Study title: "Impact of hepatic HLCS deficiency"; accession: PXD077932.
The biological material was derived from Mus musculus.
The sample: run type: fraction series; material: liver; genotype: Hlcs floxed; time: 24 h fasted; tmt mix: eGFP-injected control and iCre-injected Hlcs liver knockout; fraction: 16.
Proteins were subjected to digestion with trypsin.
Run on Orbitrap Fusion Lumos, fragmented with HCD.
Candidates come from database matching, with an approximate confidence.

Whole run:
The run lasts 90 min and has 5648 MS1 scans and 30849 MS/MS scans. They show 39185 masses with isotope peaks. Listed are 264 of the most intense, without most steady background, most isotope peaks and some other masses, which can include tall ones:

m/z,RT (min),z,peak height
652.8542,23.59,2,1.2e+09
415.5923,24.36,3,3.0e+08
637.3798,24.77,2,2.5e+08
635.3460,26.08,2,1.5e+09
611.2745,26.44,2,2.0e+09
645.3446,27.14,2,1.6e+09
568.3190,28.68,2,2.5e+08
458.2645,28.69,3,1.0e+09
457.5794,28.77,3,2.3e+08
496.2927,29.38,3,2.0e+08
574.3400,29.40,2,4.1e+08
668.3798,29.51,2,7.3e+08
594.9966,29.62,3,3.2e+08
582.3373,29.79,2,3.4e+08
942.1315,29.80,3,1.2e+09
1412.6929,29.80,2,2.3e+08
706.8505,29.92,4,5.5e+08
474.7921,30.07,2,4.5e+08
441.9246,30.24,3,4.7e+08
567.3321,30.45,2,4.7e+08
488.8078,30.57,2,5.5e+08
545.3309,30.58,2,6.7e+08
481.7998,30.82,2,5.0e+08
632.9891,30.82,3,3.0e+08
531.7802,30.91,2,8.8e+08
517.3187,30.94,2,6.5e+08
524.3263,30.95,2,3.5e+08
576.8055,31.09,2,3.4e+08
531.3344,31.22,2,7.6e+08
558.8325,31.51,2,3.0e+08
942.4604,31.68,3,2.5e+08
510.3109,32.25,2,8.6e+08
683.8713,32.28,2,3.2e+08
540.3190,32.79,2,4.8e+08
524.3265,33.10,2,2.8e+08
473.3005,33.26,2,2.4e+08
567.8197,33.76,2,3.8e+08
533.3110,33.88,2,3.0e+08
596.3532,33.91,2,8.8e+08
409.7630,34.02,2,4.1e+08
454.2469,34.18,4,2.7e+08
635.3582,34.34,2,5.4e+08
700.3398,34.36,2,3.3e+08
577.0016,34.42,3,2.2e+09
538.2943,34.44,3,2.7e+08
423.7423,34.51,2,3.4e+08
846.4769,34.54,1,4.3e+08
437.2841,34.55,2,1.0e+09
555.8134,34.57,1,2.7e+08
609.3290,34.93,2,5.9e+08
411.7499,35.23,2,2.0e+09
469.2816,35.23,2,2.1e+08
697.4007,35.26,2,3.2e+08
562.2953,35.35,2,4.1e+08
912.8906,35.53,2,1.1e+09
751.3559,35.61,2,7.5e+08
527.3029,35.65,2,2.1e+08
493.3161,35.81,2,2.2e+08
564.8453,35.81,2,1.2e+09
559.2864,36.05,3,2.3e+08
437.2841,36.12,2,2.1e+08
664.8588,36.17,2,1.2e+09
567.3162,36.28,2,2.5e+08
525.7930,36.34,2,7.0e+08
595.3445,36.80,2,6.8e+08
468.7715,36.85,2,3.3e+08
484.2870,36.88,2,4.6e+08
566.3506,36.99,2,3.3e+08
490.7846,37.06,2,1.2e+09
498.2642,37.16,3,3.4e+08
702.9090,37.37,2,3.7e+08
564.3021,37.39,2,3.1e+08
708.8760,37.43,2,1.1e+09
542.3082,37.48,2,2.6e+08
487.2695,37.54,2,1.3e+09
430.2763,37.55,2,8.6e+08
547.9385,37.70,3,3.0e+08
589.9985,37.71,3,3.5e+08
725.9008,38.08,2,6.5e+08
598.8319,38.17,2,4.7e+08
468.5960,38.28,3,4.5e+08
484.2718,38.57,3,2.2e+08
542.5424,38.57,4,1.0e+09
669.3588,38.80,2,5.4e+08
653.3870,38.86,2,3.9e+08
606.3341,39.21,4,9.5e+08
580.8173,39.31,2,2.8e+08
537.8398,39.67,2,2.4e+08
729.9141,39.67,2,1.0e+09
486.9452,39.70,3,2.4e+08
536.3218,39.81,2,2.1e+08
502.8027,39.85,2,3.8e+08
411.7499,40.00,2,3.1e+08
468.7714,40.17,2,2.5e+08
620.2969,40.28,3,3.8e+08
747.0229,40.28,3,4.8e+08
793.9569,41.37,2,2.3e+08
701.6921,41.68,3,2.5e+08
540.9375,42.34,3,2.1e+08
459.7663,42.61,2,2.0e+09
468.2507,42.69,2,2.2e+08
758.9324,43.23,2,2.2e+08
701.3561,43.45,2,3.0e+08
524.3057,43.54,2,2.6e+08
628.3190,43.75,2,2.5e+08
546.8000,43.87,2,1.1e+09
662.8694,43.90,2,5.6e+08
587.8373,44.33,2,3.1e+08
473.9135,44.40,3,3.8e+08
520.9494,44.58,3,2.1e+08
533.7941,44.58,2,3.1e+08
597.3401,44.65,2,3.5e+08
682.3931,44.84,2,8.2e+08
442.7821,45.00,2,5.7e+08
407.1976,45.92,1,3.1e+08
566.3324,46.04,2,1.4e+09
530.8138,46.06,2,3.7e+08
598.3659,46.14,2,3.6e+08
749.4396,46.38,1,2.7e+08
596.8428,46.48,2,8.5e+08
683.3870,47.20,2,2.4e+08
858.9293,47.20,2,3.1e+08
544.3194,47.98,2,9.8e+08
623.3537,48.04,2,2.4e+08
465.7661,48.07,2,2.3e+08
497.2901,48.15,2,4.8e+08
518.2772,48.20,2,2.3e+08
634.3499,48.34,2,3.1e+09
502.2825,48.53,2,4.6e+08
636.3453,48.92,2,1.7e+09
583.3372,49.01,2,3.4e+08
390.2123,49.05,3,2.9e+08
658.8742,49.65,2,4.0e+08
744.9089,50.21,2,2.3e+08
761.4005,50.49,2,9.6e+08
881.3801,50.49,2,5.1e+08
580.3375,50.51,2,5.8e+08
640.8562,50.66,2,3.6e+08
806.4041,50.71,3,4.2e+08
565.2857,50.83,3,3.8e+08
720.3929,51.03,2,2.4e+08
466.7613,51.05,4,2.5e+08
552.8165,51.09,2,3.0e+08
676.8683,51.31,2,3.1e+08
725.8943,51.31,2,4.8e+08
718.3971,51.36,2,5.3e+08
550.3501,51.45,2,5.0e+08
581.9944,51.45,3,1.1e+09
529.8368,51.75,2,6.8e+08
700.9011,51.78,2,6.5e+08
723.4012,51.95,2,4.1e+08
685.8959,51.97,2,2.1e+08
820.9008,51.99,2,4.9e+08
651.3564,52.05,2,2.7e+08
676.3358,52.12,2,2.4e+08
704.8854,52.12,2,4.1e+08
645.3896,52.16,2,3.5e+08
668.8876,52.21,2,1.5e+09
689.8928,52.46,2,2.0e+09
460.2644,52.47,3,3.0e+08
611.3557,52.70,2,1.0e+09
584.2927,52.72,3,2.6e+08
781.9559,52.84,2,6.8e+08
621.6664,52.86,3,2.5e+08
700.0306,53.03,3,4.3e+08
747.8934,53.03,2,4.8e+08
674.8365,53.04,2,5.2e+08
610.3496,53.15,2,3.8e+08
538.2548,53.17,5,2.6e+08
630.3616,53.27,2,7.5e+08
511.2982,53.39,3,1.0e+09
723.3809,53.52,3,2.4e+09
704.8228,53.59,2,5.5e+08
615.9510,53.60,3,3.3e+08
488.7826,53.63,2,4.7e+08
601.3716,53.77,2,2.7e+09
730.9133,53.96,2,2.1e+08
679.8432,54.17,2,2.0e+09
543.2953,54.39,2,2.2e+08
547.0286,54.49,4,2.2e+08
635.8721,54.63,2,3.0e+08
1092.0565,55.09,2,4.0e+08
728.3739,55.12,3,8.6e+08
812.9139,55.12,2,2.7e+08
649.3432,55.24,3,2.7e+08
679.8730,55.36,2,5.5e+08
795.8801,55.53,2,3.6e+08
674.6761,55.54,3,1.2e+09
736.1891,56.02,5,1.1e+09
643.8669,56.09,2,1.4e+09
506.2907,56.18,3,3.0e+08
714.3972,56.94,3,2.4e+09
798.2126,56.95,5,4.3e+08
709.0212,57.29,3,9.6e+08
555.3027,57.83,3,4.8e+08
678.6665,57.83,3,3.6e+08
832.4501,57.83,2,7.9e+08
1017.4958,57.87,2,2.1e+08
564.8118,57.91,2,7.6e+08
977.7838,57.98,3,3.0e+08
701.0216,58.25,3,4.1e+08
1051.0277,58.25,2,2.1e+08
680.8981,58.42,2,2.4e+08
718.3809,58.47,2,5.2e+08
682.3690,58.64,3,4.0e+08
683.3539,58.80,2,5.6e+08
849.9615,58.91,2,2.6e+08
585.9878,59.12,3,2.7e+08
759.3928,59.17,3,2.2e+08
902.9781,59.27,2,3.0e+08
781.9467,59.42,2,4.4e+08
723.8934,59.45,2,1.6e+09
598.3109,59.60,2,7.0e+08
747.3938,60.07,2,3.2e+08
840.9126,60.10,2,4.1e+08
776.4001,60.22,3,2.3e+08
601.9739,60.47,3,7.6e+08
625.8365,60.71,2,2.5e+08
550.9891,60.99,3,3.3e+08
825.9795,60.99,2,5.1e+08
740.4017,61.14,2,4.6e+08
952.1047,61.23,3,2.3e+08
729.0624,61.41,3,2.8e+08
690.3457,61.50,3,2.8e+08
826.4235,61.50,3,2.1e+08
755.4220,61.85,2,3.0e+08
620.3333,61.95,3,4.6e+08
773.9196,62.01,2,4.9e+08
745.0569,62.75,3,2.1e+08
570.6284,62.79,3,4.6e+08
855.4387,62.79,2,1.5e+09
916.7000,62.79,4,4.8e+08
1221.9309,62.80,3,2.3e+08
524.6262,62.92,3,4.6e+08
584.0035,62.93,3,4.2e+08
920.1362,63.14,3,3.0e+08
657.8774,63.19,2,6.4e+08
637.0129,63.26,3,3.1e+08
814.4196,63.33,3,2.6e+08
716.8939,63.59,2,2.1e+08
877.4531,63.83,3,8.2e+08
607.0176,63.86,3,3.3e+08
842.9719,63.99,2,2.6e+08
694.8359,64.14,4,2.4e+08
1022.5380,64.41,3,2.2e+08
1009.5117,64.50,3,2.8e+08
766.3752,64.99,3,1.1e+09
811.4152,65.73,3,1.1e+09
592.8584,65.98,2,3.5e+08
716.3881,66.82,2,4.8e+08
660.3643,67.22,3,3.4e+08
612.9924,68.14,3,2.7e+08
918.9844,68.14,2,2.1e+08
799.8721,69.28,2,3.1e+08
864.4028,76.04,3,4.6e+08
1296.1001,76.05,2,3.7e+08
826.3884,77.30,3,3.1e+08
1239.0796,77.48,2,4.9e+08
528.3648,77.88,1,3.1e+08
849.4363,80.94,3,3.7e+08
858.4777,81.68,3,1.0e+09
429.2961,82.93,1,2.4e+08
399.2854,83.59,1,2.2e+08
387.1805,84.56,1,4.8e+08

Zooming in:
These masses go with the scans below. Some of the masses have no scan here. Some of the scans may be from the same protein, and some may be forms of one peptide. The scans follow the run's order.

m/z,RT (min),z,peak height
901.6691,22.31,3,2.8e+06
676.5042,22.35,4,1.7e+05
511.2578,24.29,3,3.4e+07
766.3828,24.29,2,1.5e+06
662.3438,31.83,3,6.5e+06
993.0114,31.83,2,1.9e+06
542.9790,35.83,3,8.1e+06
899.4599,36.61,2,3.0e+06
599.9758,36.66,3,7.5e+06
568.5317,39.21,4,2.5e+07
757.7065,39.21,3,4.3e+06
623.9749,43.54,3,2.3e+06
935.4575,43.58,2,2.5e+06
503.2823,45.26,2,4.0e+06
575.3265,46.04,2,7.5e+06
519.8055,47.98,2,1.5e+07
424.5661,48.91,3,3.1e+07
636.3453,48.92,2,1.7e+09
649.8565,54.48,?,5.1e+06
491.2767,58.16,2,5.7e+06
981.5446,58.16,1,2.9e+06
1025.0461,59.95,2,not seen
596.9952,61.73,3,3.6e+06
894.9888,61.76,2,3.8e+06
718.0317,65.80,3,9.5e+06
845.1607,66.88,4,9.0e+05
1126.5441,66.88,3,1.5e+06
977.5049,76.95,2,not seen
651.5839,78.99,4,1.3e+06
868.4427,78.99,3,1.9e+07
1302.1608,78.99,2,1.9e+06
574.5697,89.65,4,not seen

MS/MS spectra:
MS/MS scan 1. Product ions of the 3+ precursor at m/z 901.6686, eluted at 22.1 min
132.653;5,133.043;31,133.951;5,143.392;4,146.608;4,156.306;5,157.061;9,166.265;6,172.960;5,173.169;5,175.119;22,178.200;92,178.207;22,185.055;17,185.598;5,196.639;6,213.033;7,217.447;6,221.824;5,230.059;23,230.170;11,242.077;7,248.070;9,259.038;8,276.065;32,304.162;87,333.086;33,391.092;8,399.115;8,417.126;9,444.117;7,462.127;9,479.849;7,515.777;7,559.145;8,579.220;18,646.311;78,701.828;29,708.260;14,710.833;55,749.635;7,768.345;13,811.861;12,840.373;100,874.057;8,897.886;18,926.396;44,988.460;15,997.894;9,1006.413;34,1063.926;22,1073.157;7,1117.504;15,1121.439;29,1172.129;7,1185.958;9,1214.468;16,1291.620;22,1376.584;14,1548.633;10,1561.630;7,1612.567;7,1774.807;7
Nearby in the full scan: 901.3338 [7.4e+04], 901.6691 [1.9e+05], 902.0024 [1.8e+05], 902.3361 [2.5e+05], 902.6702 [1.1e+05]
Interpreted peaks:
y1+ +R: 175.12
y2+ +E: 304.16
y4+ +C[Carbamidomethyl]D: 579.22
y5+ +E: 708.26
y8+ +PK[TMT6plex]E: 1291.62
y8++: 646.31
y9++ +E: 710.83
y10++ +D: 768.35
y11++ +S: 811.86
y12++ +G: 840.37
y13++ +D: 897.89
y14++ +G: 926.40
y15++ +C[Carbamidomethyl]: 1006.41
y16++ +D: 1063.93
y17++ +D: 1121.44
y18++ +E: 1185.96
y19++ +G: 1214.47
b2+ +C[Carbamidomethyl]D: 276.07
b3+ +G: 333.09
b4+ +E: 462.13
y9-H2O++: 701.83
y15-NH3++: 997.89
b4-H2O+: 444.12
b5-H2O+: 559.15
a1+: 133.04
a2+: 248.07
internal-DDC[Carbamidomethyl]: 391.09
internal-DGED: 417.13
internal-PK[TMT6plex]EEC[Carbamidomethyl]D: 988.46
whole tag: 230.17
Peptide call: C[Carbamidomethyl]DGEDDC[Carbamidomethyl]GDGSDEPK[TMT6plex]EEC[Carbamidomethyl]DER
Conf.: high
Protein: Prolow-density lipoprotein receptor-related protein 1 (Lrp1, Q91ZX7)

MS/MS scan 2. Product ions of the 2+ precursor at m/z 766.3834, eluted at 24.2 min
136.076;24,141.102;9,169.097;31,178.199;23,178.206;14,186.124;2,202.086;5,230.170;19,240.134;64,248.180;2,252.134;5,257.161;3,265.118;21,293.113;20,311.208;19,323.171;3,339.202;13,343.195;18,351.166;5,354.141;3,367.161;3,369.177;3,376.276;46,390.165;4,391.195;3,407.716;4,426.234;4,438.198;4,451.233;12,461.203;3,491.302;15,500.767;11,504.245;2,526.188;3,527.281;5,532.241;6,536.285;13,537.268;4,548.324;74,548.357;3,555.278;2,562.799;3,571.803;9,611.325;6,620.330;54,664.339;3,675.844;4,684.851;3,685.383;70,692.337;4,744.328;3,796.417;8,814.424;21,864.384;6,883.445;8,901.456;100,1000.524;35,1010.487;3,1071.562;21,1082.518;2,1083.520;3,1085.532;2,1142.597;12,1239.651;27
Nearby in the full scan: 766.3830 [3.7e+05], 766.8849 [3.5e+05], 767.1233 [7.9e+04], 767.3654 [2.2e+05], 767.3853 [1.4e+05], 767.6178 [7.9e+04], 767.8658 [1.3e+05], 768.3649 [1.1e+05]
Interpreted peaks:
y1+ +K[TMT6plex]: 376.28
y2+ +D: 491.30
y3+ +G: 548.32
y4+ +H: 685.38
y5+ +E: 814.42
y6+ +S: 901.46
y6++: 451.23
y7+ +V: 1000.52
y7++: 500.77
y8+ +A: 1071.56
y8++: 536.29
y9+ +A: 1142.60
y9++: 571.80
y10+ +P: 1239.65
y10++: 620.33
y11++ +E: 684.85
b2+ +YE: 293.11
b3+ +P: 390.17
b4+ +A: 461.20
b5+ +A: 532.24
y5-H2O+: 796.42
y6-H2O+: 883.45
y8-H2O++: 527.28
y9-H2O++: 562.80
y10-H2O++: 611.33
y11-H2O++: 675.84
a2+: 265.12
a5+: 504.25
internal-PA-CO: 141.10
internal-PA: 169.10
internal-PAA: 240.13
internal-PAAV: 339.20
internal-SEH: 354.14
internal-EPAA: 369.18
internal-PAAVS: 426.23
internal-PAAVSE: 555.28
Imm-Y: 136.08
whole tag: 230.17
Peptide call: YEPAAVSEHGDK[TMT6plex]
Conf.: high
Protein: Sodium/potassium-transporting ATPase subunit alpha-1 (Atp1a1, Q8VDN2)

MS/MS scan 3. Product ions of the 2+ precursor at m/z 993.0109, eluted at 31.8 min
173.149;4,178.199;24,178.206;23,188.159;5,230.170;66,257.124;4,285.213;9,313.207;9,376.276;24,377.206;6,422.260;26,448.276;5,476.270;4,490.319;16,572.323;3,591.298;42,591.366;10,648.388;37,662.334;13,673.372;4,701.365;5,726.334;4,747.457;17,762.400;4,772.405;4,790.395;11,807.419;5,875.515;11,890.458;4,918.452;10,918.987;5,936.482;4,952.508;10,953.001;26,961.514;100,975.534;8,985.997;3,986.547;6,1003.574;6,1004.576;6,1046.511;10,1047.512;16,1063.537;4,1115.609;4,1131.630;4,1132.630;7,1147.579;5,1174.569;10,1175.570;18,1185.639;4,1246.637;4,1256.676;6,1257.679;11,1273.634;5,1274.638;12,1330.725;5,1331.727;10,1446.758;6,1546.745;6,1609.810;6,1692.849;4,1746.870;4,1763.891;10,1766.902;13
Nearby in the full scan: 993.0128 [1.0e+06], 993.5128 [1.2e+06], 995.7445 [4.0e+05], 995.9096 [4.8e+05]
Interpreted peaks:
y1+ +K[TMT6plex]: 376.28
y2+ +N: 490.32
y3+ +T: 591.37
y4+ +G: 648.39
y5+ +V: 747.46
y6+ +Q: 875.52
y7+ +Q: 1003.57
y8+ +Q: 1131.63
y10+ +AQ: 1330.73
b1+ +[TMT6plex]-M[Oxidation]: 377.21
b4+ +YDA: 726.33
y7-NH3+: 986.55
b2-CH4SO+: 476.27
b3-CH4SO+: 591.30
b4-CH4SO+: 662.33
b5-CH4SO+: 790.40
b6-CH4SO+: 918.45
b7-CH4SO+: 1046.51
b8-CH4SO+: 1174.57
b9-CH4SO+: 1273.63
whole tag: 230.17
y7+ 13C: 1004.58
Peptide call: [TMT6plex]-M[Oxidation]YDAQQQQVGTNK[TMT6plex]
Conf.: high
Protein: Prolow-density lipoprotein receptor-related protein 1 (Lrp1, Q91ZX7)

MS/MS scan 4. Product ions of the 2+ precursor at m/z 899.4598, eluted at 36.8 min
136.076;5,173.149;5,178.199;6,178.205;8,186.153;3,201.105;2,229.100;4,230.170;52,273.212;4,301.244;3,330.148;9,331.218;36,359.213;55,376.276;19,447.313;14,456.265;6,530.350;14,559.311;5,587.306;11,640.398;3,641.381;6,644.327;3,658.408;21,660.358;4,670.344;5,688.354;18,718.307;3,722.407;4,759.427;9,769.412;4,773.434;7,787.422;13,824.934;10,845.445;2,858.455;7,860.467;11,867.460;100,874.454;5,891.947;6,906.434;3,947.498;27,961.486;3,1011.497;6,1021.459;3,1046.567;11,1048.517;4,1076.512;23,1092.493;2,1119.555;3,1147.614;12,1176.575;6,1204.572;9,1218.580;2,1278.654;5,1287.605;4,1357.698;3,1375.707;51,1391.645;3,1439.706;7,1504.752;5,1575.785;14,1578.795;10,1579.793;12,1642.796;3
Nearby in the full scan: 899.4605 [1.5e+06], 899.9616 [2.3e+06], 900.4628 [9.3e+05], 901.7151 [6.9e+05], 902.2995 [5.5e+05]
Interpreted peaks:
y1+ +K[TMT6plex]: 376.28
y2+ +A: 447.31
y4+ +QM[Oxidation]: 722.41
y7+ +SSD: 1011.50
y11+: 1439.71
b1+ +[TMT6plex]-E: 359.21
b2+ +P: 456.27
b3+ +M: 587.31
b4+ +T: 688.35
b5+ +V: 787.42
b6+ +S: 874.45
b7+ +S: 961.49
b8+ +D: 1076.51
b9+ +Q: 1204.57
y3-CH4SO+: 530.35
y4-CH4SO+: 658.41
y5-CH4SO+: 773.43
y6-CH4SO+: 860.47
y7-CH4SO+: 947.50
y8-CH4SO+: 1046.57
y9-CH4SO+: 1147.61
y10-CH4SO+: 1278.65
y11-CH4SO+: 1375.71
b4-H2O+: 670.34
b5-H2O+: 769.41
b10-CH4SO+: 1287.61
a1+: 331.22
a3+: 559.31
a4+: 660.36
a5+: 759.43
a8+: 1048.52
a9+: 1176.58
precursor-CH4SO++: 867.46
internal-PMT: 330.15
whole tag: 230.17
Peptide call: [TMT6plex]-EPMTVSSDQM[Oxidation]AK[TMT6plex]
Conf.: high
Protein: Carbonic anhydrase 3 (Ca3, P16015)

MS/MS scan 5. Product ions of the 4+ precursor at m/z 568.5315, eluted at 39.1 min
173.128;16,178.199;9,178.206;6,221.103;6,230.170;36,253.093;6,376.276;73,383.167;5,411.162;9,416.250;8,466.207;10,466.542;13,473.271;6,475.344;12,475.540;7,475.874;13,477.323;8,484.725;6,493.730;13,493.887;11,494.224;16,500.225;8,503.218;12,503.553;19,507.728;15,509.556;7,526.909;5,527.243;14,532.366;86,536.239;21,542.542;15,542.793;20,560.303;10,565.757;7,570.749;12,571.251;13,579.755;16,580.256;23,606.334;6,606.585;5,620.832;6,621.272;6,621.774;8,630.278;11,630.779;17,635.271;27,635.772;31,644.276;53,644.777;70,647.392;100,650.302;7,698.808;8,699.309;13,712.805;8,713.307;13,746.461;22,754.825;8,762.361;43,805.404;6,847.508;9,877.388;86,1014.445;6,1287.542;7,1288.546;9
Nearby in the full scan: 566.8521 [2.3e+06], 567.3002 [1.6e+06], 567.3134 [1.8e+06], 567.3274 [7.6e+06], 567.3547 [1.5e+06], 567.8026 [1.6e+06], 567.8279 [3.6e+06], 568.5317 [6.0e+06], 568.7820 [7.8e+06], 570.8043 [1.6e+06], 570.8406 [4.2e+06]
Interpreted peaks:
y1+ +K[TMT6plex]: 376.28
y2+ +V: 475.34
y3+ +G: 532.37
y4+ +D: 647.39
y5+ +V: 746.46
y6+ +T: 847.51
b1+ +[TMT6plex]-W: 416.25
b2+ +G: 473.27
b3+ +S: 560.30
b5+ +SD: 762.36
b6+ +D: 877.39
b7+ +H: 1014.45
b7++: 507.73
b8++ +G: 536.24
b9++ +S: 579.76
b10+ +E: 1287.54
b10++: 644.28
b11++ +H: 712.81
b11+++: 475.54
b9-H2O++: 570.75
b10-H2O++: 635.27
internal-DH: 253.09
internal-HGSE: 411.16
whole tag: 230.17
b9-H2O++ 13C: 571.25
b9++ 13C: 580.26
b10-H2O++ 13C: 635.77
b10++ 13C: 644.78
b11++ 13C: 713.31
b10+ 13C: 1288.55
Peptide call: [TMT6plex]-WGSSDDHGSEHTVDGVK[TMT6plex]
Conf.: high
Protein: Carbonic anhydrase 3 (Ca3, P16015)

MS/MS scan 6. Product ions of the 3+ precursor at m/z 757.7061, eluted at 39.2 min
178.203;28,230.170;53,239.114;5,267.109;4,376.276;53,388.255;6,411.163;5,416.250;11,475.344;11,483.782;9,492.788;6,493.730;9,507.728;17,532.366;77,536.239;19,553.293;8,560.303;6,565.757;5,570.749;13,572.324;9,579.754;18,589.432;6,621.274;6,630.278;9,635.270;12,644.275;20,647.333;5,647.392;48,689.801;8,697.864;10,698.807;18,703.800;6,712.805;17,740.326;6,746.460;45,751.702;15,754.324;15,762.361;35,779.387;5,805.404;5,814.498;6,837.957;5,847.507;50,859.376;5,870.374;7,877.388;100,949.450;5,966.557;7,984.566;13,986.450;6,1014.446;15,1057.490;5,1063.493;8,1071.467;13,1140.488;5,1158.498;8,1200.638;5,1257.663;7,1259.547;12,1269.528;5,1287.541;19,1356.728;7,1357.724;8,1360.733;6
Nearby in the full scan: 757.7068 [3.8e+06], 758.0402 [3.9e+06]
The same neutral mass as scan 5, at another charge and at about the same time. Recurring here: that scan's b10++, b11++, y1+, y2+, y3+, y4+, y5+ and y6+.
Interpreted peaks:
y1+ +K[TMT6plex]: 376.28
y2+ +V: 475.34
y3+ +G: 532.37
y4+ +D: 647.39
y5+ +V: 746.46
y6+ +T: 847.51
y7+ +H: 984.57
y7++: 492.79
y9+ +SE: 1200.64
y10+ +G: 1257.66
y11++ +H: 697.86
b1+ +[TMT6plex]-W: 416.25
b3+ +GS: 560.30
b4+ +S: 647.33
b5+ +D: 762.36
b6+ +D: 877.39
b7+ +H: 1014.45
b7++: 507.73
b8+ +G: 1071.47
b8++: 536.24
b9+ +S: 1158.50
b9++: 579.75
b10+ +E: 1287.54
b10++: 644.28
b11++ +H: 712.81
b14++ +TVD: 870.37
y7-H2O+: 966.56
y7-H2O++: 483.78
b6-H2O+: 859.38
b9-H2O+: 1140.49
b9-H2O++: 570.75
b10-H2O+: 1269.53
b10-H2O++: 635.27
b11-H2O++: 703.80
b12-H2O++: 754.32
a1+: 388.26
a7+: 986.45
a10+: 1259.55
precursor-H2O+++: 751.70
internal-HT: 239.11
internal-EH: 267.11
internal-HGSE: 411.16
whole tag: 230.17
Peptide call: [TMT6plex]-WGSSDDHGSEHTVDGVK[TMT6plex]
Conf.: high
Protein: Carbonic anhydrase 3 (Ca3, P16015)

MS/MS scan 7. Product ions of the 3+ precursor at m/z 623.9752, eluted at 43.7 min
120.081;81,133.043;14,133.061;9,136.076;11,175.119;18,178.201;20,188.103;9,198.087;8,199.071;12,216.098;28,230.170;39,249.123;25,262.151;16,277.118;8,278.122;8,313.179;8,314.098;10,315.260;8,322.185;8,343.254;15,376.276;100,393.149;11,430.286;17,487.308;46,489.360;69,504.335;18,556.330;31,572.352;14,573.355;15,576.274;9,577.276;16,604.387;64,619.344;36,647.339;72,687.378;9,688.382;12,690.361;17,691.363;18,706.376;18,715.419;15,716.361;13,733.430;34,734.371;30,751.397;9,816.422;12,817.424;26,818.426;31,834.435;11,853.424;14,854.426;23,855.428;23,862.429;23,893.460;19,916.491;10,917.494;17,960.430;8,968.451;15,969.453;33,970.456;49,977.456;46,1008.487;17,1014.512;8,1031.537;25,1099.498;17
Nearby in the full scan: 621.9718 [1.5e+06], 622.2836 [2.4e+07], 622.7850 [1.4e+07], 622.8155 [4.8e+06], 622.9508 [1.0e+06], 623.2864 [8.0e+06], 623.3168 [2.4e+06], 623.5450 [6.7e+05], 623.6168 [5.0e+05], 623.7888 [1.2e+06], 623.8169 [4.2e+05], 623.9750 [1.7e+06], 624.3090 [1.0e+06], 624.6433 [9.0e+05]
Interpreted peaks:
y1+ +K[TMT6plex]: 376.28
y2+ +L: 489.36
y3+ +D: 604.39
y4+ +E: 733.43
y5+ +C[Carbamidomethyl]: 893.46
y6+ +D: 1008.49
b1+ +[TMT6plex]-L: 343.25
b2+ +S: 430.29
b3+ +G: 487.31
b4+ +C[Carbamidomethyl]: 647.34
b5+ +S: 734.37
b6+ +Q: 862.43
b7+ +D: 977.46
y4-H2O+: 715.42
b5-H2O+: 716.36
b7-NH3+: 960.43
a1+: 315.26
a4+: 619.34
a5+: 706.38
a6+: 834.44
internal-SQ-CO: 188.10
internal-SQ-H2O: 198.09
internal-SQ: 216.10
Imm-C(cam): 133.04
whole tag: 230.17
Peptide call: [TMT6plex]-LSGC[Carbamidomethyl]SQDC[Carbamidomethyl]EDLK[TMT6plex]
Conf.: high
Protein: Prolow-density lipoprotein receptor-related protein 1 (Lrp1, Q91ZX7)

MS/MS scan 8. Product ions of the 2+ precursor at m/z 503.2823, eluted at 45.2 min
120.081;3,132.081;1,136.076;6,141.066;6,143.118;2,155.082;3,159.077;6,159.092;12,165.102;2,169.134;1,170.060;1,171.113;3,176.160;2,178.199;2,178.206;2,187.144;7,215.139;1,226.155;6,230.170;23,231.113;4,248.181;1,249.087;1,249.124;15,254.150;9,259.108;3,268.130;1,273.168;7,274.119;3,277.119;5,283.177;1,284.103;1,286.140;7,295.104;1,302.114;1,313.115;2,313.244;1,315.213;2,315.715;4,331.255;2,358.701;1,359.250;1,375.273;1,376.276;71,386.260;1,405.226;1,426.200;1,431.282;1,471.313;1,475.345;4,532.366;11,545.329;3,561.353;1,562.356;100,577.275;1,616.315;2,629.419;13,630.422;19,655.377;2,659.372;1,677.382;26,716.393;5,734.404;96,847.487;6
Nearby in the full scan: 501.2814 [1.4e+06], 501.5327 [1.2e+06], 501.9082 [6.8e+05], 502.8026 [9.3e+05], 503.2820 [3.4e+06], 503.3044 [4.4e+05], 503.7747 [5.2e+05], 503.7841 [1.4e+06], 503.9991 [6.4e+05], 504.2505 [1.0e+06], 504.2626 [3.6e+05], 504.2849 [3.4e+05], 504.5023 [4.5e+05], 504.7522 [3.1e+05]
Interpreted peaks:
y1+ +K[TMT6plex]: 376.28
y2+ +W: 562.36
y3+ +D: 677.38
y4+ +G: 734.40
b2+ +GI: 171.11
y1-NH3+: 359.25
y2-NH3+: 545.33
y3-H2O+: 659.37
y4-H2O+: 716.39
y4-H2O++: 358.70
b3-H2O+: 254.15
b5-H2O+: 426.20
a2+: 143.12
internal-TG-H2O: 141.07
internal-TG: 159.08
internal-IT-CO: 187.14
internal-IT: 215.14
internal-DW-CO: 274.12
internal-DW: 302.11
Imm-W: 159.09
whole tag: 230.17
Peptide call: GITGDWK[TMT6plex]
Conf.: high
Protein: Sulfotransferase 2A8 (Sult2a8, Q8BGL3)

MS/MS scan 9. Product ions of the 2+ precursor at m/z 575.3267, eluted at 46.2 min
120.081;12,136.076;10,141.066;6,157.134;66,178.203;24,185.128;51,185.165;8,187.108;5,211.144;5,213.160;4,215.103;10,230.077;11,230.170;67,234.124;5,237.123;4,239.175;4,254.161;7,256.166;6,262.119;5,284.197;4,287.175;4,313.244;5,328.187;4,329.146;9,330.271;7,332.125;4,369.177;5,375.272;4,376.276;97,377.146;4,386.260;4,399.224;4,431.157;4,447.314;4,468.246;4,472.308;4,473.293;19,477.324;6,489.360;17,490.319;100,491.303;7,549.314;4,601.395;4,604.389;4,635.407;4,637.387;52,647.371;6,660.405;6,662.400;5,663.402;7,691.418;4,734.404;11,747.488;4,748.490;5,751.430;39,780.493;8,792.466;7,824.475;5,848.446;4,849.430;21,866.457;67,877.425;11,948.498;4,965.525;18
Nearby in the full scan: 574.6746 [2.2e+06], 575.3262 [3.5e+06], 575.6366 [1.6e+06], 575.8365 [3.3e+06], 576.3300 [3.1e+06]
Interpreted peaks:
y1+ +K[TMT6plex]: 376.28
y2+ +N: 490.32
y3+ +F: 637.39
y4+ +N: 751.43
y5+ +D: 866.46
y6+ +V: 965.53
b2+ +AL: 185.13
b3+ +V: 284.20
b4+ +D: 399.22
y2-H2O+: 472.31
y2-NH3+: 473.29
y4-NH3+: 734.40
y5-H2O+: 848.45
y5-NH3+: 849.43
y6-NH3+: 948.50
a2+: 157.13
internal-LV-CO: 185.17
internal-VD-CO: 187.11
internal-LV: 213.16
internal-VD: 215.10
internal-DN: 230.08
internal-NF-CO: 234.12
internal-NF: 262.12
internal-LVD: 328.19
internal-VDN: 329.15
internal-DNF: 377.15
Imm-F: 120.08
whole tag: 230.17
Peptide call: ALVDNFNK[TMT6plex]
Conf.: high
Protein: Protein disulfide isomerase Creld1 (Creld1, Q91XD7)

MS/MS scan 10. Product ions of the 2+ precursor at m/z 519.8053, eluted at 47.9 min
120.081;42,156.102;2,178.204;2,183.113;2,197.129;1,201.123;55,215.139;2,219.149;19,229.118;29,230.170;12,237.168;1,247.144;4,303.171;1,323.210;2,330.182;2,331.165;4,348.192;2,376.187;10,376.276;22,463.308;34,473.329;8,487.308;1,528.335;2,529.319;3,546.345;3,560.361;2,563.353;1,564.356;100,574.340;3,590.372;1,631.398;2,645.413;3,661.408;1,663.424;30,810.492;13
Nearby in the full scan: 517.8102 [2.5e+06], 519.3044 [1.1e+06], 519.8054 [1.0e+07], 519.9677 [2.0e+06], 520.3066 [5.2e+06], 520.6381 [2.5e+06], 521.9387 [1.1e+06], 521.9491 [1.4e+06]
Interpreted peaks:
y1+ +K[TMT6plex]: 376.28
y2+ +S: 463.31
y3+ +T: 564.36
y4+ +V: 663.42
y5+ +F: 810.49
b2+ +DI: 229.12
b3+ +F: 376.19
y3-H2O+: 546.35
y4-H2O+: 645.41
y4-H2O++: 323.21
a2+: 201.12
a3+: 348.19
internal-FV-CO: 219.15
internal-FV: 247.14
Imm-F: 120.08
whole tag: 230.17
Peptide call: DIFVTSK[TMT6plex]
Conf.: high
Protein: Prolow-density lipoprotein receptor-related protein 1 (Lrp1, Q91ZX7)

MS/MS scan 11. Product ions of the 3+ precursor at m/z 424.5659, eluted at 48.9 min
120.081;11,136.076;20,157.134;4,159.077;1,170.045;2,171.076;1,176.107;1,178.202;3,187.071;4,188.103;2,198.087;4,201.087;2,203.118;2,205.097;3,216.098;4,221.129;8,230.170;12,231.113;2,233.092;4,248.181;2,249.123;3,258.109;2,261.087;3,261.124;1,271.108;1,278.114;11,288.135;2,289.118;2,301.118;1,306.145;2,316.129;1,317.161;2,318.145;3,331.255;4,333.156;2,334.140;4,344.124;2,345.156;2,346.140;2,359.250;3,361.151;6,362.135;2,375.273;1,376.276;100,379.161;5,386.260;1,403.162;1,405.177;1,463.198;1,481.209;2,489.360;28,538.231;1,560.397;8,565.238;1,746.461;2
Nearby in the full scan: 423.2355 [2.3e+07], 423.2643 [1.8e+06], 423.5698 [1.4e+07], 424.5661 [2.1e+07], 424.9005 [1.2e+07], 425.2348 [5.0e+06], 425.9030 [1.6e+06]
Interpreted peaks:
y1+ +K[TMT6plex]: 376.28
y2+ +L: 489.36
y3+ +A: 560.40
y5+ +GE: 746.46
b2+ +YN: 278.11
b3+ +T: 379.16
y1-NH3+: 359.25
b2-NH3+: 261.09
b3-H2O+: 361.15
b3-NH3+: 362.14
b5-H2O+: 565.24
internal-GE-CO: 159.08
internal-GE: 187.07
internal-NT-CO: 188.10
internal-NT-H2O: 198.09
internal-EA: 201.09
internal-FG: 205.10
internal-NT: 216.10
internal-TF-CO: 221.13
internal-TF-H2O: 231.11
internal-TF: 249.12
internal-GEA: 258.11
internal-TFG-H2O: 288.14
internal-TFG: 306.15
internal-FGE-H2O: 316.13
internal-FGE: 334.14
internal-FGEA: 405.18
Imm-F: 120.08
Imm-Y: 136.08
whole tag: 230.17
Peptide call: YNTFGEALK[TMT6plex]
Conf.: high
Protein: Carbonic anhydrase 3 (Ca3, P16015)

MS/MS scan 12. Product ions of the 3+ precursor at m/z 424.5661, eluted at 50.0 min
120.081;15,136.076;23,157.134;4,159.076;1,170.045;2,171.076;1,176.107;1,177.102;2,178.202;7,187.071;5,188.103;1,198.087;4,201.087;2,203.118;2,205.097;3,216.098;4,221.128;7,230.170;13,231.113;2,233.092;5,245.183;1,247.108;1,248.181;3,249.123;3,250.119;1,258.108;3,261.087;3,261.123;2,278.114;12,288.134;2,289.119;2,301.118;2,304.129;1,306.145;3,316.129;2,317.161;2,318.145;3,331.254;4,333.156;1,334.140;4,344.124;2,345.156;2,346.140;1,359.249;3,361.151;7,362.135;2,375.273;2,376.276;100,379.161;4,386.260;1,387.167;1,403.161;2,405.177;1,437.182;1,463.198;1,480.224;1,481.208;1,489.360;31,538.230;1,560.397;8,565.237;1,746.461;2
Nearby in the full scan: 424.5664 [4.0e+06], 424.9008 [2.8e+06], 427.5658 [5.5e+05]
The same precursor as scan 11. The peaks in common include scan 11's b2+, b3+, y1+, y2+, y3+ and y5+.
Interpreted peaks:
y1+ +K[TMT6plex]: 376.28
y2+ +L: 489.36
y2++: 245.18
y3+ +A: 560.40
y5+ +GE: 746.46
b2+ +YN: 278.11
b3+ +T: 379.16
y1-NH3+: 359.25
b2-NH3+: 261.09
b3-H2O+: 361.15
b3-NH3+: 362.14
b5-H2O+: 565.24
a2+: 250.12
internal-GE-CO: 159.08
internal-FG-CO: 177.10
internal-GE: 187.07
internal-NT-CO: 188.10
internal-NT-H2O: 198.09
internal-EA: 201.09
internal-FG: 205.10
internal-NT: 216.10
internal-TF-CO: 221.13
internal-TF-H2O: 231.11
internal-TF: 249.12
internal-GEA: 258.11
internal-TFG-H2O: 288.13
internal-TFG: 306.15
internal-FGE-H2O: 316.13
internal-FGE: 334.14
internal-FGEA: 405.18
Imm-F: 120.08
Imm-Y: 136.08
whole tag: 230.17
Peptide call: YNTFGEALK[TMT6plex]
Conf.: high
Protein: Carbonic anhydrase 3 (Ca3, P16015)

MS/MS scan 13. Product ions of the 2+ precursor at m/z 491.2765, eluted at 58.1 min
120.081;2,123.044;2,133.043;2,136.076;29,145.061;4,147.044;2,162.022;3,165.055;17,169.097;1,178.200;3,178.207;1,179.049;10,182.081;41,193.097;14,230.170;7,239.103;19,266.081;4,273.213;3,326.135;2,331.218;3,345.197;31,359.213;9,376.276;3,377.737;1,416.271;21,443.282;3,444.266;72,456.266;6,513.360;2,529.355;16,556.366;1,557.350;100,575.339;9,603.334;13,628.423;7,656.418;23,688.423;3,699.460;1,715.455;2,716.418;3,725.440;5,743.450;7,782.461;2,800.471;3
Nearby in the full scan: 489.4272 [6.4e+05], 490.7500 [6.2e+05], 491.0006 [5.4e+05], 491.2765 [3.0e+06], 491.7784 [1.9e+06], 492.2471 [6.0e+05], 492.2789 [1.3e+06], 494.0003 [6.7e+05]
Interpreted peaks:
y1+ +Y: 182.08
y2+ +G: 239.10
y3+ +S: 326.14
b1+ +[TMT6plex]-D: 345.20
b2+ +V: 444.27
b3+ +L: 557.35
b4+ +V: 656.42
b5+ +S: 743.45
b6+ +G: 800.47
b5-H2O+: 725.44
b6-H2O+: 782.46
a2+: 416.27
a3+: 529.36
a4+: 628.42
a5+: 715.46
internal-SG: 145.06
Imm-Y: 136.08
whole tag: 230.17
Peptide call: [TMT6plex]-DVLVSGY
Conf.: high
Protein: Sulfotransferase 2A8 (Sult2a8, Q8BGL3) (or a close relative)

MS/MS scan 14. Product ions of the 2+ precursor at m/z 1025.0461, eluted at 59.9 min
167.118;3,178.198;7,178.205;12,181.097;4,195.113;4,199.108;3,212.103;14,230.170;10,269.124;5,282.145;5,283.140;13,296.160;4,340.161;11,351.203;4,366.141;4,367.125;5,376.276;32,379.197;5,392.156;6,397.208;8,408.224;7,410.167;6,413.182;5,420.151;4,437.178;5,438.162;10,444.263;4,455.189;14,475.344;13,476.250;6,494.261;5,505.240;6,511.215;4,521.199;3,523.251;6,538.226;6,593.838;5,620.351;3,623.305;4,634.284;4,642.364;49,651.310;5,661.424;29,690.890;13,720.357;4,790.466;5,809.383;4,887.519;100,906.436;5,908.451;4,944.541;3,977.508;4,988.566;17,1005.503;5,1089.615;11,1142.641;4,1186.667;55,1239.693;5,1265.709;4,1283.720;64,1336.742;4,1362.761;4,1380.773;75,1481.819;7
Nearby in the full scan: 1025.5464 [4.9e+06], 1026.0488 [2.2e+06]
Interpreted peaks:
y1+ +K[TMT6plex]: 376.28
y2+ +V: 475.34
y3+ +W: 661.42
y4+ +E: 790.47
y5+ +P: 887.52
y6+ +T: 988.57
y7+ +T: 1089.62
y8+ +P: 1186.67
y8++: 593.84
y9+ +P: 1283.72
y9++: 642.36
y10+ +P: 1380.77
y10++: 690.89
y11+ +T: 1481.82
b5+: 455.19
y9-H2O+: 1265.71
y10-H2O+: 1362.76
b4-H2O+: 366.14
b4-NH3+: 367.13
b5-H2O+: 437.18
b5-NH3+: 438.16
b7-H2O+: 651.31
internal-PP-CO: 167.12
internal-TP-H2O: 181.10
internal-PP: 195.11
internal-TP: 199.11
internal-PN: 212.10
internal-GPN: 269.12
internal-PNA: 283.14
internal-TPP: 296.16
internal-GPNA: 340.16
internal-PPTT: 397.21
internal-PEW: 413.18
internal-PPPTT: 494.26
internal-PPTTPE: 623.31
whole tag: 230.17
Peptide call: DGPNALTPPPTTPEWVK[TMT6plex]
Conf.: high
Protein: Sodium/potassium-transporting ATPase subunit alpha-1 (Atp1a1, Q8VDN2) (or a close relative)

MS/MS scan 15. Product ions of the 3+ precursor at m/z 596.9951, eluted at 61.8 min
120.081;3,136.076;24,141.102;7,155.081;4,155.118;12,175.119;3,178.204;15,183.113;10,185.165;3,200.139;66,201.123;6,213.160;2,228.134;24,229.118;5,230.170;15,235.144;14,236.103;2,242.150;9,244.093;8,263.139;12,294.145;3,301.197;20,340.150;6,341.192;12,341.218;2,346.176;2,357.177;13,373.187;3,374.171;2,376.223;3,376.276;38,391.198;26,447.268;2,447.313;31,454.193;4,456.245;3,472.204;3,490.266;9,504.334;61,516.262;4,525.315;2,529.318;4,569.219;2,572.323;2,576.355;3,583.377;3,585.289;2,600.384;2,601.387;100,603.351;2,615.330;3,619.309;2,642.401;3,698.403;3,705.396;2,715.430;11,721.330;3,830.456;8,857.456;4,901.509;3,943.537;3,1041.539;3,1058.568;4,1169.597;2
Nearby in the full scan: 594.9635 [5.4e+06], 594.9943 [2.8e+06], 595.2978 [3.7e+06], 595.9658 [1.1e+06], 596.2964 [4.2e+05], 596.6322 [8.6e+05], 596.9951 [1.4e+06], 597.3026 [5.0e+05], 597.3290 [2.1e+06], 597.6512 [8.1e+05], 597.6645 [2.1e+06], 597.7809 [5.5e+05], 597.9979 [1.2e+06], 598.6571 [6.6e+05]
Interpreted peaks:
y1+ +K[TMT6plex]: 376.28
y2+ +A: 447.31
y3+ +G: 504.33
y4+ +P: 601.39
y4++: 301.20
y5+ +N: 715.43
y6+ +D: 830.46
y7+ +L: 943.54
y8+ +D: 1058.57
b2+ +NI: 228.13
b3+ +Y: 391.20
b4+ +V: 490.27
b5+ +L: 603.35
y4-H2O+: 583.38
y5-NH3+: 698.40
y8-NH3+: 1041.54
y9-NH3+: 1169.60
b3-H2O+: 373.19
b3-NH3+: 374.17
a2+: 200.14
internal-PG: 155.08
internal-VL-CO: 185.17
internal-DL-CO: 201.12
internal-VL: 213.16
internal-DL: 229.12
internal-YV-CO: 235.14
internal-LQ: 242.15
internal-QD: 244.09
internal-YV: 263.14
internal-VLQ: 341.22
internal-LQD: 357.18
internal-IYV: 376.22
internal-VLQD: 456.25
internal-QDLD: 472.20
Imm-Y: 136.08
whole tag: 230.17
Peptide call: NIYVLQDLDNPGAK[TMT6plex]
Conf.: high
Protein: X-ray repair cross-complementing protein 6 (Xrcc6, P23475)

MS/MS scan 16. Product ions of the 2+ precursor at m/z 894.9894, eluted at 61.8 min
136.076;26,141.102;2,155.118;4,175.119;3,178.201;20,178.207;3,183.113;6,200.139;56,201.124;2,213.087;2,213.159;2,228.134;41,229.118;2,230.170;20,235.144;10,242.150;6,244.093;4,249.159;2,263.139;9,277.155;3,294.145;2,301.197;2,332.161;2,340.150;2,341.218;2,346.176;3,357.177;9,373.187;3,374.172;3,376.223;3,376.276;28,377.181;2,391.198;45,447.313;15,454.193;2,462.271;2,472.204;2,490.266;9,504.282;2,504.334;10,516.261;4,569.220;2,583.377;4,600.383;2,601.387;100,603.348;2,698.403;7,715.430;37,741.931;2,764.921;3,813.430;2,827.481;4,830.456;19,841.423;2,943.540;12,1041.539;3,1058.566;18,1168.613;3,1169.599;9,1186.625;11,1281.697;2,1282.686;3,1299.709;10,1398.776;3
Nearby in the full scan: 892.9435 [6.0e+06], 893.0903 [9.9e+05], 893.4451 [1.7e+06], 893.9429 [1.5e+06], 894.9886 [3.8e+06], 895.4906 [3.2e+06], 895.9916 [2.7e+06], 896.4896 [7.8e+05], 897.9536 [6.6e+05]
Same neutral mass as scan 15, in a different charge state and at about the same time. The peaks in common include that scan's y1+, y2+, y3+, y4+, y5+, y6+, y7+ and y8+.
Interpreted peaks:
y1+ +K[TMT6plex]: 376.28
y2+ +A: 447.31
y3+ +G: 504.33
y4+ +P: 601.39
y5+ +N: 715.43
y6+ +D: 830.46
y7+ +L: 943.54
y8+ +D: 1058.57
y9+ +Q: 1186.63
y10+ +L: 1299.71
y11+ +V: 1398.78
b2+ +NI: 228.13
b3+ +Y: 391.20
b4+ +V: 490.27
b5+ +L: 603.35
y4-H2O+: 583.38
y5-NH3+: 698.40
y6-NH3+: 813.43
y8-NH3+: 1041.54
y9-H2O+: 1168.61
y9-NH3+: 1169.60
y10-H2O+: 1281.70
y10-NH3+: 1282.69
b3-H2O+: 373.19
b3-NH3+: 374.17
a2+: 200.14
a4+: 462.27
internal-DL-CO: 201.12
internal-VL: 213.16
internal-DL: 229.12
internal-YV-CO: 235.14
internal-LQ: 242.15
internal-QD: 244.09
internal-IY-CO: 249.16
internal-YV: 263.14
internal-IY: 277.16
internal-VLQ: 341.22
internal-LQD: 357.18
internal-IYV: 376.22
internal-QDLD: 472.20
internal-YVLQ: 504.28
Imm-Y: 136.08
whole tag: 230.17
Peptide call: NIYVLQDLDNPGAK[TMT6plex]
Conf.: high
Protein: X-ray repair cross-complementing protein 6 (Xrcc6, P23475)

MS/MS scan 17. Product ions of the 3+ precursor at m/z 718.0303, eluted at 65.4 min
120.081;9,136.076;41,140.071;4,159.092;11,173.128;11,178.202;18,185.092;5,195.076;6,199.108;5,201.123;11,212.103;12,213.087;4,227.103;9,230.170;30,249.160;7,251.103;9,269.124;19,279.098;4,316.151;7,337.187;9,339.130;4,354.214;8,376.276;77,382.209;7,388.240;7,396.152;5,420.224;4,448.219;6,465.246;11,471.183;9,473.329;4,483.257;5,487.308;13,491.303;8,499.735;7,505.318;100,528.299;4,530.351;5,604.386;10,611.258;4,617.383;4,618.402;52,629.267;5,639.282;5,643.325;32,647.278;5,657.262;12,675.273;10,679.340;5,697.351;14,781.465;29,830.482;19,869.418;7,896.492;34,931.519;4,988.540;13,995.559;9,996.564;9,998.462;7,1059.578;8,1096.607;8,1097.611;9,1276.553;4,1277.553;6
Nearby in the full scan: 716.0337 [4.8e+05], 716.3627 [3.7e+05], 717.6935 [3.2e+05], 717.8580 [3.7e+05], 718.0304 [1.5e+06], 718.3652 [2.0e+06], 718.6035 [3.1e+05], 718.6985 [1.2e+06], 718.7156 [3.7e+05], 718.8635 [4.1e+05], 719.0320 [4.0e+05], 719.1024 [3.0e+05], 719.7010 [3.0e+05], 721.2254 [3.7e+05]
Interpreted peaks:
y1+ +K[TMT6plex]: 376.28
y2+ +E: 505.32
y3+ +L: 618.40
y4+ +Y: 781.47
y5+ +D: 896.49
y6+ +V: 995.56
y7+ +T: 1096.61
b7+: 675.27
y2-H2O+: 487.31
b2-H2O+: 213.09
b6-H2O+: 471.18
b7-H2O+: 657.26
a7+: 647.28
internal-TV-CO: 173.13
internal-TV: 201.12
internal-PN: 212.10
internal-DY-CO: 251.10
internal-PNG: 269.12
internal-DY: 279.10
internal-TVD: 316.15
internal-PNGL: 382.21
internal-PNGLT: 483.26
Imm-Y: 136.08
Imm-W: 159.09
whole tag: 230.17
y6+ 13C: 996.56
y7+ 13C: 1097.61
Peptide call: ETGSGGWPNGLTVDYLEK[TMT6plex]
Conf.: fairly high
Protein: Prolow-density lipoprotein receptor-related protein 1 (Lrp1, Q91ZX7)

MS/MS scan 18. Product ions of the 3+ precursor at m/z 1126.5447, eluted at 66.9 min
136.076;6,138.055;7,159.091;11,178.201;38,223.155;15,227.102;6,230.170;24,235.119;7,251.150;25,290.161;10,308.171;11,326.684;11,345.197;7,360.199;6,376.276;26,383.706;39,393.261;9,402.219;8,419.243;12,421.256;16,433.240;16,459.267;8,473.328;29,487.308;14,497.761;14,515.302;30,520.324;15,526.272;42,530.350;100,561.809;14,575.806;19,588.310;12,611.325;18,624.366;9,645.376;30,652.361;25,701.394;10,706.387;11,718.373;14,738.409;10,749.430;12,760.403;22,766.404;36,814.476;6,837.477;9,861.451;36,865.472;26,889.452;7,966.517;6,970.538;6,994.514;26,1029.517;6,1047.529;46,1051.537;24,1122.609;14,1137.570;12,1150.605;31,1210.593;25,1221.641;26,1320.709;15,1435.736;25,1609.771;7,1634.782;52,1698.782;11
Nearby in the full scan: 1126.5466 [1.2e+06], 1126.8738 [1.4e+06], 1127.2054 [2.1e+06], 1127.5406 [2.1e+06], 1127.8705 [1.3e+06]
Interpreted peaks:
y1+ +K[TMT6plex]: 376.28
y2+ +P: 473.33
y3+ +G: 530.35
y4+ +D: 645.38
y5+ +D: 760.40
y6+ +T: 861.45
y7+ +W: 1047.53
y8+ +Y: 1210.59
y12+: 1609.77
b1+ +[TMT6plex]-D: 345.20
b2+ +G: 402.22
b3+ +I: 515.30
b4+ +H: 652.36
b4++: 326.68
b5+ +N: 766.40
b5++: 383.71
b6+ +V: 865.47
b6++: 433.24
b7+ +E: 994.51
b7++: 497.76
b8+ +G: 1051.54
b8++: 526.27
b9+ +V: 1150.61
b9++: 575.81
b10+ +A: 1221.64
b10++: 611.33
b11+ +V: 1320.71
b12+ +D: 1435.74
b12++: 718.37
y7-H2O+: 1029.52
a3+: 487.31
a4+: 624.37
a5+: 738.41
a6+: 837.48
a7+: 966.52
a9+: 1122.61
internal-IH-CO: 223.16
internal-IH: 251.15
internal-GIH: 308.17
Imm-Y: 136.08
Imm-W: 159.09
whole tag: 230.17
Peptide call: [TMT6plex]-DGIHNVEGVAVDWM[Oxidation]GDNLYWTDDGPK[TMT6plex]
Conf.: high
Protein: Prolow-density lipoprotein receptor-related protein 1 (Lrp1, Q91ZX7)

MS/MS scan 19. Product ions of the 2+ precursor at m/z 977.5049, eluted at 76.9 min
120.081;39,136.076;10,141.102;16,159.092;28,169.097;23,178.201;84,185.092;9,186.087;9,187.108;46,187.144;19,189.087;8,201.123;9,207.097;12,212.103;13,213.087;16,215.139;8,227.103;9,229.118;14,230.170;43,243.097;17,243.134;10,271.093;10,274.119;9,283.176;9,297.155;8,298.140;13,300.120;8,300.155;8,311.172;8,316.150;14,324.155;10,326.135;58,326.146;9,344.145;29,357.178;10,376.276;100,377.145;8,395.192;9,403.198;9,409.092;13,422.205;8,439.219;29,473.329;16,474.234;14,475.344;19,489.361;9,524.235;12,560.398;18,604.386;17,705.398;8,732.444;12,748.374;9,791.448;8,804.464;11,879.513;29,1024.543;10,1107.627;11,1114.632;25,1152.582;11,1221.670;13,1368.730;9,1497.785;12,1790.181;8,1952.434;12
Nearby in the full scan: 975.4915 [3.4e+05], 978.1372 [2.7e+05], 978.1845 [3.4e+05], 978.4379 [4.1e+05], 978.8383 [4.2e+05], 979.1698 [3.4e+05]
Interpreted peaks:
y1+ +K[TMT6plex]: 376.28
y2+ +V: 475.34
y3+ +E: 604.39
y4+ +Q: 732.44
y5+ +F: 879.51
y7+ +DI: 1107.63
y8+ +N: 1221.67
y9+ +F: 1368.73
y10+ +E: 1497.79
b2+ +[Acetyl]-AE: 243.10
b3+ +T: 344.15
b3-H2O+: 326.14
b4-H2O+: 439.22
a3+: 316.15
internal-QEV: 357.18
internal-FND: 377.15
Imm-F: 120.08
whole tag: 230.17
Peptide call: [Acetyl]-AETLEFNDIFQEVK[TMT6plex]
Conf.: high
Protein: FACT complex subunit SSRP1 (Ssrp1, Q08943)

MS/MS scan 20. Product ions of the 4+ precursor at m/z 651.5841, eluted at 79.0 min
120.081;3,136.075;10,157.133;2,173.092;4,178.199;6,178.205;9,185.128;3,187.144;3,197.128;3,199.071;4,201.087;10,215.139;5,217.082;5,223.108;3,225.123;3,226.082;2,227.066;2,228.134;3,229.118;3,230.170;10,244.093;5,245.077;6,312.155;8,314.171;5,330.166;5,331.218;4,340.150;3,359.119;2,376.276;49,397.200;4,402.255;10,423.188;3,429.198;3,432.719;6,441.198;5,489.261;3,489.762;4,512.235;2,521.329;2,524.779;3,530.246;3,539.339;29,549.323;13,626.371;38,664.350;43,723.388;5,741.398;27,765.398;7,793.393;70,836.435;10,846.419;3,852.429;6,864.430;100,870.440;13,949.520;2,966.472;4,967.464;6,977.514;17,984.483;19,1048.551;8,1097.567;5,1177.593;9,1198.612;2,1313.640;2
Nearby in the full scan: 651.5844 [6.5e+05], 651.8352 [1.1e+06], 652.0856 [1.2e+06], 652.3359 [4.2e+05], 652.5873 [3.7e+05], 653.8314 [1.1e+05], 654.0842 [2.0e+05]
Interpreted peaks:
y1+ +K[TMT6plex]: 376.28
y2+ +Y: 539.34
y3+ +S: 626.37
y4+ +D: 741.40
y5+ +E: 870.44
y6+ +N: 984.48
y7+ +L: 1097.57
y8+ +T: 1198.61
y9+ +D: 1313.64
b1+ +[TMT6plex]-T: 331.22
b2+ +A: 402.26
b3+ +F: 549.32
b4+ +D: 664.35
b5+ +E: 793.39
b6+ +A: 864.43
b7+ +I: 977.51
b8+ +A: 1048.55
b9+ +E: 1177.59
y4-H2O+: 723.39
y5-H2O+: 852.43
y6-H2O+: 966.47
y6-NH3+: 967.46
b6-H2O+: 846.42
a3+: 521.33
a5+: 765.40
a6+: 836.44
a7+: 949.52
internal-AI-CO: 157.13
internal-EA-CO: 173.09
internal-AI: 185.13
internal-TL-CO: 187.14
internal-TL-H2O: 197.13
internal-DT-H2O: 199.07
internal-EA: 201.09
internal-TL: 215.14
internal-DT: 217.08
internal-NE-H2O: 226.08
internal-DE-H2O: 227.07
internal-LN: 228.13
internal-LD: 229.12
internal-NE: 244.09
internal-DE: 245.08
internal-LDT-H2O: 312.16
internal-EAI: 314.17
internal-LDT: 330.17
internal-NED: 359.12
internal-DEAI: 429.20
Imm-F: 120.08
Imm-Y: 136.08
whole tag: 230.17
Peptide call: [TMT6plex]-TAFDEAIAELDTLNEDSYK[TMT6plex]
Conf.: high
Protein: 14-3-3 protein theta (Ywhaq, P68254)

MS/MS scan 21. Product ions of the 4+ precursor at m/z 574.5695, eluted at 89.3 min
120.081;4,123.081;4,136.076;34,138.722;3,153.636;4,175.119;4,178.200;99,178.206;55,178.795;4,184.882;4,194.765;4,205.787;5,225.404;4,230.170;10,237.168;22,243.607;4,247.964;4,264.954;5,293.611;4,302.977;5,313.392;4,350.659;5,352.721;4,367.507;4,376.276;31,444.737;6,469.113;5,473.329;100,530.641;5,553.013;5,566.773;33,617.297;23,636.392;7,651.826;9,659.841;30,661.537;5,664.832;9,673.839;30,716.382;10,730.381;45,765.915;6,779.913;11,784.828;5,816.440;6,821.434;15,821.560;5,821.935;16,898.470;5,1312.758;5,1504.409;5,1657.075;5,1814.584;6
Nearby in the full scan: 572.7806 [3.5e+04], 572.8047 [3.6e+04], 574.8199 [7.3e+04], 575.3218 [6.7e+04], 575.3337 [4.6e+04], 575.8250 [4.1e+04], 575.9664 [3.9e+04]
Interpreted peaks:
y1+ +K[TMT6plex]: 376.28
y2+ +P: 473.33
y2++: 237.17
y3+ +Y: 636.39
b7++: 444.74
b9++ +ED: 566.77
b10++ +T: 617.30
b11++ +I: 673.84
b12++ +I: 730.38
b13++ +V: 779.91
b11-H2O++: 664.83
b14-H2O++: 821.43
Imm-F: 120.08
Imm-Y: 136.08
whole tag: 230.17
b14-H2O++ 13C: 821.94
Peptide call: DRFVVRDEDTIIVTYPK[TMT6plex]
Conf.: high
Protein: Sulfotransferase 2A8 (Sult2a8, Q8BGL3)

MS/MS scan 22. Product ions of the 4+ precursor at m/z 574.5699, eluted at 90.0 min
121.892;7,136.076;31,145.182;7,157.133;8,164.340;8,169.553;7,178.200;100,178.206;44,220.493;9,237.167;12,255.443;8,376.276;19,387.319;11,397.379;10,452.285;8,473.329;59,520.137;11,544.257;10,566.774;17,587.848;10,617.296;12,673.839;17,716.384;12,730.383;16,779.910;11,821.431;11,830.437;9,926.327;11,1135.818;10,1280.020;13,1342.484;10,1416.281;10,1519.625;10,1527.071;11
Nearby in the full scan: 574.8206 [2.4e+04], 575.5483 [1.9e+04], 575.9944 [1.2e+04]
Same precursor as scan 21. Shared peaks include scan 21's b9++, b10++, b11++, b12++, b13++, y1+, y2+ and y2++.
Interpreted peaks:
y1+ +K[TMT6plex]: 376.28
y2+ +P: 473.33
y2++: 237.17
b9++: 566.77
b10++ +T: 617.30
b11++ +I: 673.84
b12++ +I: 730.38
b13++ +V: 779.91
b14++ +T: 830.44
b14-H2O++: 821.43
Imm-Y: 136.08
Peptide call: DRFVVRDEDTIIVTYPK[TMT6plex]
Conf.: high
Protein: Sulfotransferase 2A8 (Sult2a8, Q8BGL3)

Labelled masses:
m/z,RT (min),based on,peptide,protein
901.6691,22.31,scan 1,C[Carbamidomethyl]DGEDDC[Carbamidomethyl]GDGSDEPK[TMT6plex]EEC[Carbamidomethyl]DER,Lrp1
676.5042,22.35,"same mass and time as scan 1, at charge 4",C[Carbamidomethyl]DGEDDC[Carbamidomethyl]GDGSDEPK[TMT6plex]EEC[Carbamidomethyl]DER,Lrp1
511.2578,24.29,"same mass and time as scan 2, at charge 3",YEPAAVSEHGDK[TMT6plex],Atp1a1
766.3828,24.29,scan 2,YEPAAVSEHGDK[TMT6plex],Atp1a1
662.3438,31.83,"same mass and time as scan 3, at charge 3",[TMT6plex]-M[Oxidation]YDAQQQQVGTNK[TMT6plex],Lrp1
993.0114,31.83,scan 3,[TMT6plex]-M[Oxidation]YDAQQQQVGTNK[TMT6plex],Lrp1
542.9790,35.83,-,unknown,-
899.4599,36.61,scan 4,[TMT6plex]-EPMTVSSDQM[Oxidation]AK[TMT6plex],Ca3
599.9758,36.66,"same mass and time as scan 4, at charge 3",[TMT6plex]-EPMTVSSDQM[Oxidation]AK[TMT6plex],Ca3
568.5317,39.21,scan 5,[TMT6plex]-WGSSDDHGSEHTVDGVK[TMT6plex],Ca3
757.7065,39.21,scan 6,[TMT6plex]-WGSSDDHGSEHTVDGVK[TMT6plex],Ca3
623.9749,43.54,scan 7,[TMT6plex]-LSGC[Carbamidomethyl]SQDC[Carbamidomethyl]EDLK[TMT6plex],Lrp1
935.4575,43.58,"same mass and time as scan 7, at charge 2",[TMT6plex]-LSGC[Carbamidomethyl]SQDC[Carbamidomethyl]EDLK[TMT6plex],Lrp1
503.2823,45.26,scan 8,GITGDWK[TMT6plex],Sult2a8
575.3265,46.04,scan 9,ALVDNFNK[TMT6plex],Creld1
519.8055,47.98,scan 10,DIFVTSK[TMT6plex],Lrp1
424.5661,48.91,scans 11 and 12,YNTFGEALK[TMT6plex],Ca3
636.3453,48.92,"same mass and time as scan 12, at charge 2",YNTFGEALK[TMT6plex],Ca3
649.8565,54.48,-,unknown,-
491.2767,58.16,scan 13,[TMT6plex]-DVLVSGY,Sult2a8 (or a close relative)
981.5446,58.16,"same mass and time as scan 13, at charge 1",[TMT6plex]-DVLVSGY,Sult2a8 (or a close relative)
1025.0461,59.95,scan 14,DGPNALTPPPTTPEWVK[TMT6plex],Atp1a1 (or a close relative)
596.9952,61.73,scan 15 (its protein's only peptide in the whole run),NIYVLQDLDNPGAK[TMT6plex],Xrcc6 (rests on one peptide)
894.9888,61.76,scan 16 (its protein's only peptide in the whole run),NIYVLQDLDNPGAK[TMT6plex],Xrcc6 (rests on one peptide)
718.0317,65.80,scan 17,ETGSGGWPNGLTVDYLEK[TMT6plex],Lrp1
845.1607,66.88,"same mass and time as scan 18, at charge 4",[TMT6plex]-DGIHNVEGVAVDWM[Oxidation]GDNLYWTDDGPK[TMT6plex],Lrp1
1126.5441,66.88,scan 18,[TMT6plex]-DGIHNVEGVAVDWM[Oxidation]GDNLYWTDDGPK[TMT6plex],Lrp1
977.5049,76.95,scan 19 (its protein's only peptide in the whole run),[Acetyl]-AETLEFNDIFQEVK[TMT6plex],Ssrp1 (rests on one peptide)
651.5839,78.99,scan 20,[TMT6plex]-TAFDEAIAELDTLNEDSYK[TMT6plex],Ywhaq
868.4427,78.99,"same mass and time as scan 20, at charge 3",[TMT6plex]-TAFDEAIAELDTLNEDSYK[TMT6plex],Ywhaq
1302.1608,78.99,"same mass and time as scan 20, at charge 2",[TMT6plex]-TAFDEAIAELDTLNEDSYK[TMT6plex],Ywhaq
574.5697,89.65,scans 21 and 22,DRFVVRDEDTIIVTYPK[TMT6plex],Sult2a8

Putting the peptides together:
- Scans 1, 3, 7, 10, 17 and 18: 6 peptides of Prolow-density lipoprotein receptor-related protein 1 (Lrp1, Q91ZX7). These scans cover residues 600-625, 691-697, 795-807, 1430-1447, 2950-2961 and 3515-3535 of its 4545 residues.
- Scans 2 and 14: 2 peptides of Sodium/potassium-transporting ATPase subunit alpha-1 (Atp1a1, Q8VDN2). These scans cover residues 10-21 and 75-91 of its 1023 residues. 1 of the peptides could also come from a close relative.
- Scans 4, 5, 6, 11 and 12: 3 peptides of Carbonic anhydrase 3 (Ca3, P16015). These scans cover residues 97-113, 127-135 and 213-224 of its 260 residues.
- Scans 8, 13, 21 and 22: 3 peptides of Sulfotransferase 2A8 (Sult2a8, Q8BGL3). These scans cover residues 28-44, 125-131 and 246-252 of its 282 residues. 1 of the peptides could also come from a close relative.